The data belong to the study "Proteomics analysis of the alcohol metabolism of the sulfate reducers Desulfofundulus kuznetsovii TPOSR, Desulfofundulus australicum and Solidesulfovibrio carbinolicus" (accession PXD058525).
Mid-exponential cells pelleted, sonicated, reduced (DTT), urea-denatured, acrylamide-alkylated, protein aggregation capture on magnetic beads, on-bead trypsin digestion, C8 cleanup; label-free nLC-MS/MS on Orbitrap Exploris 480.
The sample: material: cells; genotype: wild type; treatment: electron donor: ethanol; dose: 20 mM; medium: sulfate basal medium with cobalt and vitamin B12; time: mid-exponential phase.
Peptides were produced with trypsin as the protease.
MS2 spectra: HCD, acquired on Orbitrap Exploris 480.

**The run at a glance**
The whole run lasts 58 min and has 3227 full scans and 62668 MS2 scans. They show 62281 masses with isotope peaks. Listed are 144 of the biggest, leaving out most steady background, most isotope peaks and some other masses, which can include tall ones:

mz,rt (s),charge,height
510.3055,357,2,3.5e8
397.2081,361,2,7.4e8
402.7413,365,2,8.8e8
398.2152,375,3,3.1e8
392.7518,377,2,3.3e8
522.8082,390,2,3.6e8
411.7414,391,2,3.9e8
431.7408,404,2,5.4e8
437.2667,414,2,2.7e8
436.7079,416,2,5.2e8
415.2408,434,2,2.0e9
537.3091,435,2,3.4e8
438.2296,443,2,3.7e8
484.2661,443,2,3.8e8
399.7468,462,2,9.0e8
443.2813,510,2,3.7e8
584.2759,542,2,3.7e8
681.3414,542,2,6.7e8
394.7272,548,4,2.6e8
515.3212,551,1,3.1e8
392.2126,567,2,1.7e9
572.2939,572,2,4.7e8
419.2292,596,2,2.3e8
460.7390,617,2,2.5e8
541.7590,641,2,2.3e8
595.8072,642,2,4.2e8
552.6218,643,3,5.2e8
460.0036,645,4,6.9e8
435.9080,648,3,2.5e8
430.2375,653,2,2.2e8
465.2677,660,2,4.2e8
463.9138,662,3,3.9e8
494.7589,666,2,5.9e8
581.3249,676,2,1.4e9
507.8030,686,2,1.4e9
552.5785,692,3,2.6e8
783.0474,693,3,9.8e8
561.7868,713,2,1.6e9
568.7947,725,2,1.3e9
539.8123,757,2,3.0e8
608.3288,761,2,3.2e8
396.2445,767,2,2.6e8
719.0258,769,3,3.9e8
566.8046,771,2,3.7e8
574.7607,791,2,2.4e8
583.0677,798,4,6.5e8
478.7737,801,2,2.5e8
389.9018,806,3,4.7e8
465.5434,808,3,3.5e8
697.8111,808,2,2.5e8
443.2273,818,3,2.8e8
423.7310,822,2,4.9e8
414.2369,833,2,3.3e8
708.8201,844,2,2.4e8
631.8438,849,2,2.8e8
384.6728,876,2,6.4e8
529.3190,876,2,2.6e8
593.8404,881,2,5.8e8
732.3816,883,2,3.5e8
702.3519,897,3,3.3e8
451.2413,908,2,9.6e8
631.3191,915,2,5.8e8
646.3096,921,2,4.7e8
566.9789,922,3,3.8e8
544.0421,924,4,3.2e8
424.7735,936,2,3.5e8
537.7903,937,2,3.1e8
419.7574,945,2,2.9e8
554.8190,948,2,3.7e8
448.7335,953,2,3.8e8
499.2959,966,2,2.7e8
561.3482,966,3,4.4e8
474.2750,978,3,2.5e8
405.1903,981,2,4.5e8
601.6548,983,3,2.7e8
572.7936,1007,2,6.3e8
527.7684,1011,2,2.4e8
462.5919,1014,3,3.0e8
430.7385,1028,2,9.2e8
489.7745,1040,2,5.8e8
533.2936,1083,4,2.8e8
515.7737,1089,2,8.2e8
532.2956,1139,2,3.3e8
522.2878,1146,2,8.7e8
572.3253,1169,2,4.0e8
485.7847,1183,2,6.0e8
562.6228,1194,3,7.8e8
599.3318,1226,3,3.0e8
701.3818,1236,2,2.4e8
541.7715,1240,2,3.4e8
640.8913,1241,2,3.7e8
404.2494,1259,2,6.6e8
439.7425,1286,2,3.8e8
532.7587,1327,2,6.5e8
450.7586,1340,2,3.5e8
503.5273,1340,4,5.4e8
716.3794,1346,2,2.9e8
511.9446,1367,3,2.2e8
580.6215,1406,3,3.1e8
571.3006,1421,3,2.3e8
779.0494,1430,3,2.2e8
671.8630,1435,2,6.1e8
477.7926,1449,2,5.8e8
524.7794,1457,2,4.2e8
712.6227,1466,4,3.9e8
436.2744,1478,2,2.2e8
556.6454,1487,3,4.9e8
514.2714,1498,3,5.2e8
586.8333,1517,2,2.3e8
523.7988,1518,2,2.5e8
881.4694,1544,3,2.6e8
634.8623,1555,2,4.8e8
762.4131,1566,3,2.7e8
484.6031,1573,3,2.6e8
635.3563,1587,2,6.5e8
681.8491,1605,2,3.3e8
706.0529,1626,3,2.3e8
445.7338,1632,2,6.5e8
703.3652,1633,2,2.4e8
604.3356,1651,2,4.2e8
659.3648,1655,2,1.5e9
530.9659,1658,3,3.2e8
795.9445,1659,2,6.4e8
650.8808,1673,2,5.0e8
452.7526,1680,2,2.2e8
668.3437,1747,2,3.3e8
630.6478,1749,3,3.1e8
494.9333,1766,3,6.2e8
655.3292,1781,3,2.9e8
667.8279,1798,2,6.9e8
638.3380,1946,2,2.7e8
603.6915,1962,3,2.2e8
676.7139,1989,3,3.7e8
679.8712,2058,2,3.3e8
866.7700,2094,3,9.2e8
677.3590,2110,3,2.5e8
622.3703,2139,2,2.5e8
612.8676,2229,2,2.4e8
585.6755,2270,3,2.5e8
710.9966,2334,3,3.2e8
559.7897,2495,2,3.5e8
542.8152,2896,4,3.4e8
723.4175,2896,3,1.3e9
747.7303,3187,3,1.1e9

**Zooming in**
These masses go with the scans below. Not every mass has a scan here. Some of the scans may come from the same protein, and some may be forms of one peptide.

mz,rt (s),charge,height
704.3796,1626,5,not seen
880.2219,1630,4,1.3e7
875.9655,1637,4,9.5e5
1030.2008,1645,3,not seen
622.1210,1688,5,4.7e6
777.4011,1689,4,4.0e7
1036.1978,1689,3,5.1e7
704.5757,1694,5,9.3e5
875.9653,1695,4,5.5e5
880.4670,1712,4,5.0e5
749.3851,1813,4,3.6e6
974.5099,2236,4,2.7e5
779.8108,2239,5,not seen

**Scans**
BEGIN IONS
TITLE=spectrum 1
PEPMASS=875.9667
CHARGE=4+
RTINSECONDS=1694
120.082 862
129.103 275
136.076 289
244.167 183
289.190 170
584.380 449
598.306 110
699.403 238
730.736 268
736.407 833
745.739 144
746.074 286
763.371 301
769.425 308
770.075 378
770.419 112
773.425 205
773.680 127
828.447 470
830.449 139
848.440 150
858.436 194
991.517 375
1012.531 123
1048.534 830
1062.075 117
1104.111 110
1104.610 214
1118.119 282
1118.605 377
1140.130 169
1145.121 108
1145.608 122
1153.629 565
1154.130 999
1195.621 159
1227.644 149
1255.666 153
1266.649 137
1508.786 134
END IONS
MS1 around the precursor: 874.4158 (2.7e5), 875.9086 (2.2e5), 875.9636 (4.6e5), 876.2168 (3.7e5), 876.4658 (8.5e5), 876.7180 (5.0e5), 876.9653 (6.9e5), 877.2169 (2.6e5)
Best candidate: LAVKN[-17.0265]GVHDALKDHLIENNGIAFGYEDPVVAAK - 0.10 or LAVKNGVHDALKDHLIEN[-17.0265]NGIAFGYEDPVVAAK - 0.10 or LAVKNGVHDALKDHLIENN[-17.0265]GIAFGYEDPVVAAK - 0.10 or something unlisted - 0.70
These differ only in where the modification sits.
From: Large ribosomal subunit protein uL10 (rplJ, A0A4P6HP54, Solidesulfovibrio carbinolicus), if the peptide is right
Ion assignments, taking the likeliest candidate:
Imm-F: 120.082
y1-H2O: 129.103
Imm-Y: 136.076
y5 2+: 244.167
y3: 289.190
y6: 584.380
y11 2+: 598.306
y7: 699.403
b21 3+: 745.739
b21 3+ M+1: 746.074
b22 3+: 769.425
y8: 828.447
y9: 991.517
y10: 1048.534
b21 2+: 1118.119
b22-NH3 2+: 1145.121
b22 2+: 1153.629
b22 2+ M+1: 1154.130
y11: 1195.621
b24 2+: 1255.666
y12: 1266.649

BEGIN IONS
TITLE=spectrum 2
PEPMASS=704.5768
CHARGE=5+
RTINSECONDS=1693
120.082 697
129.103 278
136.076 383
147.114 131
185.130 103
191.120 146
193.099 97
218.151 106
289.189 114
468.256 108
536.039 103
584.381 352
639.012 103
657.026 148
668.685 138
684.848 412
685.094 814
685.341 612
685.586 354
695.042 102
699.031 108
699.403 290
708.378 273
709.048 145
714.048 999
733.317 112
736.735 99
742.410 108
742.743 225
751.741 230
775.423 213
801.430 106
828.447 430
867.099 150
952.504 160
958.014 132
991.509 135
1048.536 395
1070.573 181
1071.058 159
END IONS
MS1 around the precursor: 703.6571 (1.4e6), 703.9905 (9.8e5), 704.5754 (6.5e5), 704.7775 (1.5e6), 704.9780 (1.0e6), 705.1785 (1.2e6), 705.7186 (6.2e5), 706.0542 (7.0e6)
Best candidate: LAVKN[+0.9840]GVHDALKDHLIENNGIAFGYEDPVVAAK - 0.60 or LAVKNGVHDALKDHLIENN[+0.9840]GIAFGYEDPVVAAK - 0.10 or something unlisted - 0.30
These differ only in where the modification sits.
From: Large ribosomal subunit protein uL10 (rplJ, A0A4P6HP54, Solidesulfovibrio carbinolicus), if the peptide is right
Ion assignments, taking the likeliest candidate:
Imm-F: 120.082
y1-H2O: 129.103
Imm-Y: 136.076
y1: 147.114
b2: 185.130
y2: 218.151
y3: 289.189
b9 2+: 468.256
y6: 584.381
b18 3+: 657.026
b19 3+: 695.042
y7: 699.403
b20 3+: 714.048
b21 3+: 751.741
b22 3+: 775.423
y8: 828.447
y9: 991.509
y10: 1048.536
b20 2+: 1070.573

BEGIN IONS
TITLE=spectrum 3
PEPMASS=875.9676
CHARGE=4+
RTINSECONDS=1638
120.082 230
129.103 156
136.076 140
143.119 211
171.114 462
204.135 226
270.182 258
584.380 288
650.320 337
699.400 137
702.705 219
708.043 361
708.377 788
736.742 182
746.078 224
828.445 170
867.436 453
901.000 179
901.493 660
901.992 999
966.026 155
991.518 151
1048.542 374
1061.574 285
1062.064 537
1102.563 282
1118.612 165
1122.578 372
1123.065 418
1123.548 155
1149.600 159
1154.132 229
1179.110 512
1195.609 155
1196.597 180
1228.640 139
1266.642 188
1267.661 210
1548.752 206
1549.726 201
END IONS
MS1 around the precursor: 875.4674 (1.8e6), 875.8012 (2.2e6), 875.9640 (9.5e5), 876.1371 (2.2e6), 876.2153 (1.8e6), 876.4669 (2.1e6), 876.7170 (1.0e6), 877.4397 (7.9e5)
Best candidate: LAVKN[-17.0265]GVHDALKDHLIENNGIAFGYEDPVVAAK - 0.10 or LAVKNGVHDALKDHLIEN[-17.0265]NGIAFGYEDPVVAAK - 0.10 or LAVKNGVHDALKDHLIENN[-17.0265]GIAFGYEDPVVAAK - 0.10 or something unlisted - 0.70
These differ only in where the modification sits.
From: Large ribosomal subunit protein uL10 (rplJ, A0A4P6HP54, Solidesulfovibrio carbinolicus), if the peptide is right
Ion assignments, taking the likeliest candidate:
Imm-F: 120.082
y1-H2O: 129.103
Imm-Y: 136.076
internal VVA: 270.182
y6: 584.380
y7: 699.400
b20 3+: 708.043
b20 3+ M+1: 708.377
y8: 828.445
y9: 991.518
y10: 1048.542
b20 2+: 1061.574
y11: 1195.609
y12: 1266.642

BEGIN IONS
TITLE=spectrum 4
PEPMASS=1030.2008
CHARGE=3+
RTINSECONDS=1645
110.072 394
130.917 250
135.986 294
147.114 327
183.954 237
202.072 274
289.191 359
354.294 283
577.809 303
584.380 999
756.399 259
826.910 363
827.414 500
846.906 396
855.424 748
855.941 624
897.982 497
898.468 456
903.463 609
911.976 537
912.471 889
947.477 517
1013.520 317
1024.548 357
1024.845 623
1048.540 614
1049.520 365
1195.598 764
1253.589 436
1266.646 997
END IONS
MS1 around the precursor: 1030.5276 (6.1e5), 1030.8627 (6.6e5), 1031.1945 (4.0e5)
Best candidate: NGVHD[-18.0106]ALKDHLIENNGIAFGYEDPVVAAK - 0.15 or NGVHDALKD[-18.0106]HLIENNGIAFGYEDPVVAAK - 0.15 or NGVHDALKDHLIE[-18.0106]NNGIAFGYEDPVVAAK - 0.05 or something unlisted - 0.65
These differ only in where the modification sits.
From: Large ribosomal subunit protein uL10 (rplJ, A0A4P6HP54, Solidesulfovibrio carbinolicus), if the peptide is right
Ion assignments, taking the likeliest candidate:
Imm-H: 110.072
y1: 147.114
y3: 289.191
y6: 584.380
b15 2+: 826.910
b15 2+ M+1: 827.414
b16-NH3 2+: 846.906
b16 2+: 855.424
b17-NH3 2+: 903.463
b17 2+: 911.976
b17 2+ M+1: 912.471
b18 2+: 947.477
y10: 1048.540
b20 2+: 1049.520
y11: 1195.598
y12: 1266.646

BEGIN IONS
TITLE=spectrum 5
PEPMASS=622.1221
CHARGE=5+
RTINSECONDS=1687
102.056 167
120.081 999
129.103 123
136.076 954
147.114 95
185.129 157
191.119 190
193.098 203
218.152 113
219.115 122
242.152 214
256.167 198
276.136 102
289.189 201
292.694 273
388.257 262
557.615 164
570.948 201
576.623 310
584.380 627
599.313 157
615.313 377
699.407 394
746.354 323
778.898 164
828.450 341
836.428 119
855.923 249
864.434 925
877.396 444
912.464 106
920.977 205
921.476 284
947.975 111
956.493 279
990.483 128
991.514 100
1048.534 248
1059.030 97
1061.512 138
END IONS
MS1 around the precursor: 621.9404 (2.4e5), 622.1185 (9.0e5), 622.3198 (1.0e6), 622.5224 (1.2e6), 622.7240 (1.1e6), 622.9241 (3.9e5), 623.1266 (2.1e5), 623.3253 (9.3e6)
Best candidate: NGVHDALKDHLIENNGIAFGYEDPVVAAK - 0.99
From: Large ribosomal subunit protein uL10 (rplJ, A0A4P6HP54, Solidesulfovibrio carbinolicus)
Ion assignments:
Imm-E: 102.056
Imm-F: 120.081
y1-H2O: 129.103
Imm-Y: 136.076
y1: 147.114
internal AL: 185.129
internal AF-CO: 191.119
y2: 218.152
internal AF: 219.115
internal GIA: 242.152
internal AFG: 276.136
y3: 289.189
y6 2+: 292.694
y4: 388.257
b15 3+: 557.615
b16 3+: 576.623
y6: 584.380
y28 5+: 599.313
y7: 699.407
b14 2+: 778.898
y8: 828.450
b16-NH3 2+: 855.923
b16 2+: 864.434
b17-NH3 2+: 912.464
b17 2+: 920.977
b17 2+ M+1: 921.476
b18-NH3 2+: 947.975
b18 2+: 956.493
y9: 991.514
y10: 1048.534

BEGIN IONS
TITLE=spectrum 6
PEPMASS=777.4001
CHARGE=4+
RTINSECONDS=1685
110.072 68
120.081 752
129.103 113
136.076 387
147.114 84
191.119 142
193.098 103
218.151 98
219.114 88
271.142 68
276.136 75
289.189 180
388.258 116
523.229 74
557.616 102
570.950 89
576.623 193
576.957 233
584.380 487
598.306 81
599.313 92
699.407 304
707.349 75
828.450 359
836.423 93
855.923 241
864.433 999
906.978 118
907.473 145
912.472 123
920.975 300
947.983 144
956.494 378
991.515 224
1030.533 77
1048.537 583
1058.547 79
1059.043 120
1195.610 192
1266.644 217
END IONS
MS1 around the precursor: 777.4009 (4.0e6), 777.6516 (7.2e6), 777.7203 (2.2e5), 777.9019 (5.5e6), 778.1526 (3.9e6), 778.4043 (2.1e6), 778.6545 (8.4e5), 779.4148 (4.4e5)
The same neutral mass as scan 5, at another charge and at about the same time. The peaks in common include that scan's y2, y3, y4, y6, y7, y8, y9 and y10.
Best candidate: NGVHDALKDHLIENNGIAFGYEDPVVAAK - 0.99
From: Large ribosomal subunit protein uL10 (rplJ, A0A4P6HP54, Solidesulfovibrio carbinolicus)
Ion assignments:
Imm-H: 110.072
Imm-F: 120.081
y1-H2O: 129.103
Imm-Y: 136.076
y1: 147.114
internal AF-CO: 191.119
y2: 218.151
internal AF: 219.114
b3: 271.142
internal AFG: 276.136
y3: 289.189
y4: 388.258
b5: 523.229
b15 3+: 557.616
b16 3+: 576.623
b16 3+ M+1: 576.957
y6: 584.380
y11 2+: 598.306
y7: 699.407
b7: 707.349
y8: 828.450
b16-NH3 2+: 855.923
b16 2+: 864.433
b17 2+: 920.975
b18-NH3 2+: 947.983
b18 2+: 956.494
y9: 991.515
y10-H2O: 1030.533
y10: 1048.537
b20 2+: 1058.547
b20 2+ M+1: 1059.043
y11: 1195.610
y12: 1266.644

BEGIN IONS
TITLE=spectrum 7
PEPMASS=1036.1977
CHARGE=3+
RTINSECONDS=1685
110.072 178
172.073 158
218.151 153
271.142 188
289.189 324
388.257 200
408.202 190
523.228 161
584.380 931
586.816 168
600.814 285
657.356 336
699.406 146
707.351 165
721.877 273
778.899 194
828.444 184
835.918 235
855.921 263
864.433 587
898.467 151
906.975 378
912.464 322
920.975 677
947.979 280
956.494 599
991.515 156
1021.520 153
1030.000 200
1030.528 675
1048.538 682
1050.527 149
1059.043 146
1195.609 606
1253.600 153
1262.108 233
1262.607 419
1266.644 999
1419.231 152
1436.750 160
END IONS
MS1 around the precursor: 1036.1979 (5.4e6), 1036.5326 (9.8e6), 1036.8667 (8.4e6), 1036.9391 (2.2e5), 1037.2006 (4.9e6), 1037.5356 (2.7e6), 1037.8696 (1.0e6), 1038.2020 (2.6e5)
The same neutral mass as scan 6, at another charge and at about the same time. Shared peaks include scan 6's y4, y6, y7, y8, y9, y10, y11 and y12.
Best candidate: NGVHDALKDHLIENNGIAFGYEDPVVAAK - 0.99
From: Large ribosomal subunit protein uL10 (rplJ, A0A4P6HP54, Solidesulfovibrio carbinolicus)
Ion assignments:
Imm-H: 110.072
b2: 172.073
y2: 218.151
b3: 271.142
y3: 289.189
y4: 388.257
b4: 408.202
b5: 523.228
y6: 584.380
b11 2+: 600.814
b12 2+: 657.356
y7: 699.406
b7: 707.351
b13 2+: 721.877
b14 2+: 778.899
y8: 828.444
b15 2+: 835.918
b16-NH3 2+: 855.921
b16 2+: 864.433
b17-NH3 2+: 912.464
b17 2+: 920.975
b18-NH3 2+: 947.979
b18 2+: 956.494
y9: 991.515
b19-NH3 2+: 1021.520
p-NH3 3+: 1030.528
y10: 1048.538
y11: 1195.609
b23-NH3 2+: 1253.600
b23 2+: 1262.108
b23 2+ M+1: 1262.607
y12: 1266.644
y14: 1436.750

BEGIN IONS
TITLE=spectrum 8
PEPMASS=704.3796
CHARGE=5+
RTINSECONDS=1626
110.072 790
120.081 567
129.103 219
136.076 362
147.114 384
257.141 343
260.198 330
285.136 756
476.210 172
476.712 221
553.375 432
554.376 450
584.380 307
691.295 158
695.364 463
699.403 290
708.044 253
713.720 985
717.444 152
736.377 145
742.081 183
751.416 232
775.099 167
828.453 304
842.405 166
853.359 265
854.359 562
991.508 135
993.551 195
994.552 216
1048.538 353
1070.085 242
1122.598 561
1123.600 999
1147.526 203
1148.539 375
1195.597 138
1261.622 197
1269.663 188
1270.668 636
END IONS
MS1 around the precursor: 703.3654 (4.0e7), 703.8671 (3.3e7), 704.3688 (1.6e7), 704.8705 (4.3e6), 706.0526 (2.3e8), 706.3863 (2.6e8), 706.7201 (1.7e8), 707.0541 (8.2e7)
Relative to scan 5, this peptide measures about 411.29 Da heavier. Recurring here: that scan's y1, y6, y7, y8, y9 and y10. Shifted by that mass, divided by the ion's charge: scan 5's b16 2+ to 1070.085 (b20 2+ here), b16 3+ to 713.720 (b20 3+ here).
Best candidate: LAVKNGVHDALKDHLIENNGIAFGYEDPVVAAK - 0.90
From: Large ribosomal subunit protein uL10 (rplJ, A0A4P6HP54, Solidesulfovibrio carbinolicus)
Ion assignments:
Imm-H: 110.072
Imm-F: 120.081
y1-H2O: 129.103
Imm-Y: 136.076
y1: 147.114
y6: 584.380
y7: 699.403
b20 3+: 713.720
b21 3+: 751.416
b22 3+: 775.099
y8: 828.453
y9: 991.508
y10: 1048.538
b20 2+: 1070.085
y11: 1195.597

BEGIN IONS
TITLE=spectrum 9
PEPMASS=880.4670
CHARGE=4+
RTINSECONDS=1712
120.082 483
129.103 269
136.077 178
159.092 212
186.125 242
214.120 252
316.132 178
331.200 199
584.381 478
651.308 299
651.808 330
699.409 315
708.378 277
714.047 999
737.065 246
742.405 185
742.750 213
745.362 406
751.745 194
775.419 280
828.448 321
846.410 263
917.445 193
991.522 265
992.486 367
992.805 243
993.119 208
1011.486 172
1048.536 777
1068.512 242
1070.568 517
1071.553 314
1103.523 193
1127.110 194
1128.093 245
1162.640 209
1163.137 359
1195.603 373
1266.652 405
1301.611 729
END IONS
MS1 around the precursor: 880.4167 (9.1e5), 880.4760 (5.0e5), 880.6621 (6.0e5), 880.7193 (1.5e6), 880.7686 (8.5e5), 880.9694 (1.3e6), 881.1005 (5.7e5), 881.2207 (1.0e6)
Best candidate: LAVKN[+0.9840]GVHDALKDHLIENNGIAFGYEDPVVAAK - 0.40 or LAVKNGVHDALKDHLIENN[+0.9840]GIAFGYEDPVVAAK - 0.25 or LAVKNGVHDALKDHLIEN[+0.9840]NGIAFGYEDPVVAAK - 0.10 or something unlisted - 0.25
These differ only in where the modification sits.
From: Large ribosomal subunit protein uL10 (rplJ, A0A4P6HP54, Solidesulfovibrio carbinolicus), if the peptide is right
Ion assignments, taking the likeliest candidate:
Imm-F: 120.082
y1-H2O: 129.103
Imm-Y: 136.077
y6: 584.381
y7: 699.409
b20 3+: 714.047
b21 3+: 751.745
b22 3+: 775.419
y8: 828.448
y9: 991.522
y10: 1048.536
b20 2+: 1070.568
b21 2+: 1127.110
b22 2+: 1162.640
b22 2+ M+1: 1163.137
y11: 1195.603
y12: 1266.652

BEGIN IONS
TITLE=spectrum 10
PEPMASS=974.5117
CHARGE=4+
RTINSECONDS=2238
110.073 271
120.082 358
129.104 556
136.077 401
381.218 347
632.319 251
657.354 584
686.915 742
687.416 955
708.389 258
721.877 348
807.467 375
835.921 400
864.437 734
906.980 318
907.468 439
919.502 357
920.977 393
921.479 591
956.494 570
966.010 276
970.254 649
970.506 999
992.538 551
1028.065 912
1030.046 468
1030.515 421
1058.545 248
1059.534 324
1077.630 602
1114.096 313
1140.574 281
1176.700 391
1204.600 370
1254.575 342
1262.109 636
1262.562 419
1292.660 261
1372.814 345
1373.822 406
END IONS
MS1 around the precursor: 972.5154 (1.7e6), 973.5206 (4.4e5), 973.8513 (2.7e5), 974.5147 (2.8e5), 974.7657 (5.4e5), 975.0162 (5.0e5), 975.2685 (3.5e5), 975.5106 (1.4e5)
Compared with scan 5, the neutral mass is about 788.44 Da heavier. Shared peaks include scan 5's b16 2+, b17 2+ and b18 2+. Moved by the same mass, divided by the ion's charge: that scan's y3 to 1077.630 (y10 here), y4 to 1176.700 (y11 here), y6 to 1372.814 (y13 here), y6 2+ to 686.915 (y13 2+ here).
Best candidate: NGVHDALKDHLIENNGIAFGYEDPVVAAKVLVDYAK - 0.90
From: Large ribosomal subunit protein uL10 (rplJ, A0A4P6HP54, Solidesulfovibrio carbinolicus)
Ion assignments:
Imm-H: 110.073
Imm-F: 120.082
y1-H2O: 129.104
Imm-Y: 136.077
y3: 381.218
b12 2+: 657.354
y13 2+: 686.915
y13 2+ M+1: 687.416
y6: 708.389
b13 2+: 721.877
y7: 807.467
b15 2+: 835.921
b16 2+: 864.437
y33 4+: 906.980
b17 2+: 920.977
b17 2+ M+1: 921.479
b18 2+: 956.494
p-NH3 4+: 970.254
p-NH3 4+ M+1: 970.506
y18 2+: 992.538
y19 2+: 1028.065
b19 2+: 1030.046
b20 2+: 1058.545
y10: 1077.630
y11: 1176.700
b22 2+: 1204.600
b23 2+: 1262.109
y13: 1372.814
y13 M+1: 1373.822

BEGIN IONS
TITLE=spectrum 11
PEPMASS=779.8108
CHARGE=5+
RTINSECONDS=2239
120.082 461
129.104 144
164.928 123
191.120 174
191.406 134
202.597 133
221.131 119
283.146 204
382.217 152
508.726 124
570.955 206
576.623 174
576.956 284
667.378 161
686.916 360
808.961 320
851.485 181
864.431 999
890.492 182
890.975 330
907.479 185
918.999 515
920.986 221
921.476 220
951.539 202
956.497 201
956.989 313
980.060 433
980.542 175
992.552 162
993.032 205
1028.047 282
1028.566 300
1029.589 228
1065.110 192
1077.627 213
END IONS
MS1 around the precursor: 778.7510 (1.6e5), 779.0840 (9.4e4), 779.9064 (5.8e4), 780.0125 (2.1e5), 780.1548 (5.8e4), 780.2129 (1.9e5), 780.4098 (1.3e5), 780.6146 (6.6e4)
Same neutral mass as scan 10, at another charge and at about the same time. The peaks in common include scan 10's b16 2+, b17 2+, b18 2+, y10, y13 2+ and y19 2+.
Best candidate: NGVHDALKDHLIENNGIAFGYEDPVVAAKVLVDYAK - 0.60 or something unlisted - 0.40
From: Large ribosomal subunit protein uL10 (rplJ, A0A4P6HP54, Solidesulfovibrio carbinolicus), if the peptide is right
Ion assignments:
Imm-F: 120.082
y1-H2O: 129.104
b16 3+: 576.623
b16 3+ M+1: 576.956
y13 2+: 686.916
y15 2+: 808.961
b16 2+: 864.431
y16 2+: 890.492
y17 2+: 918.999
b17 2+: 920.986
b18 2+: 956.497
y19 2+: 1028.047
y10: 1077.627

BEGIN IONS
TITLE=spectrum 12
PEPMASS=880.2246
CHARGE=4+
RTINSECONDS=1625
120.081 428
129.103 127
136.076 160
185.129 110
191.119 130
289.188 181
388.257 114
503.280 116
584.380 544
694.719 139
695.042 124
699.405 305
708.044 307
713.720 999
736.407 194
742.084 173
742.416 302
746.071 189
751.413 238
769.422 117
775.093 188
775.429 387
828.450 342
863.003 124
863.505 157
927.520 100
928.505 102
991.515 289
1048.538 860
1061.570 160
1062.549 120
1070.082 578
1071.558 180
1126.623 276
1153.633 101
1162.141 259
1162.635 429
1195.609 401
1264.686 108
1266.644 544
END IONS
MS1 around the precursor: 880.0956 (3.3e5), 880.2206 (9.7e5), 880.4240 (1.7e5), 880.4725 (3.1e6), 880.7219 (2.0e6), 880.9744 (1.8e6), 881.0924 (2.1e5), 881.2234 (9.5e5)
The same neutral mass as scan 8, at another charge and at about the same time. The peaks in common include scan 8's b21 3+, b22 3+, y6, y7, y8, y9, y10 and y11.
Best candidate: LAVKNGVHDALKDHLIENNGIAFGYEDPVVAAK - 0.90
From: Large ribosomal subunit protein uL10 (rplJ, A0A4P6HP54, Solidesulfovibrio carbinolicus)
Ion assignments:
Imm-F: 120.081
y1-H2O: 129.103
Imm-Y: 136.076
b2: 185.129
y3: 289.188
y4: 388.257
b10 2+: 503.280
y6: 584.380
b19 3+: 694.719
y7: 699.405
b20 3+: 713.720
b21 3+: 751.413
b22 3+: 775.093
b22 3+ M+1: 775.429
y8: 828.450
b16 2+: 863.003
b16 2+ M+1: 863.505
b17 2+: 927.520
y9: 991.515
y10: 1048.538
b20-NH3 2+: 1061.570
b20 2+: 1070.082
b21 2+: 1126.623
b22-NH3 2+: 1153.633
b22 2+: 1162.141
b22 2+ M+1: 1162.635
y11: 1195.609
y12: 1266.644

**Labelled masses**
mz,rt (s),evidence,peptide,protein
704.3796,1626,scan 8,LAVKNGVHDALKDHLIENNGIAFGYEDPVVAAK,rplJ
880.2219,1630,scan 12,LAVKNGVHDALKDHLIENNGIAFGYEDPVVAAK,rplJ
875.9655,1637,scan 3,LAVKN[-17.0265]GVHDALKDHLIENNGIAFGYEDPVVAAK (only a guess),"rplJ, if the peptide is right"
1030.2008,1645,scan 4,NGVHD[-18.0106]ALKDHLIENNGIAFGYEDPVVAAK (only a guess),"rplJ, if the peptide is right"
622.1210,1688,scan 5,NGVHDALKDHLIENNGIAFGYEDPVVAAK,rplJ
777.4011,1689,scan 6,NGVHDALKDHLIENNGIAFGYEDPVVAAK,rplJ
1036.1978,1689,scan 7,NGVHDALKDHLIENNGIAFGYEDPVVAAK,rplJ
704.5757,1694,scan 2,LAVKN[+0.9840]GVHDALKDHLIENNGIAFGYEDPVVAAK (uncertain),"rplJ, if the peptide is right"
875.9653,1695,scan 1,LAVKN[-17.0265]GVHDALKDHLIENNGIAFGYEDPVVAAK (only a guess),"rplJ, if the peptide is right"
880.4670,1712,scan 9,LAVKN[+0.9840]GVHDALKDHLIENNGIAFGYEDPVVAAK (only a guess),"rplJ, if the peptide is right"
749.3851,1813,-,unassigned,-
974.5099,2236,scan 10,NGVHDALKDHLIENNGIAFGYEDPVVAAKVLVDYAK,rplJ
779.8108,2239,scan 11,NGVHDALKDHLIENNGIAFGYEDPVVAAKVLVDYAK (uncertain),"rplJ, if the peptide is right"

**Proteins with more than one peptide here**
- Scans 5, 6, 7, 8, 10 and 12: 3 peptides of Large ribosomal subunit protein uL10 (rplJ, A0A4P6HP54, Solidesulfovibrio carbinolicus). These scans cover residues 60-99 of its 173 residues. Scans 1, 2, 3, 4, 9 and 11 may belong here too.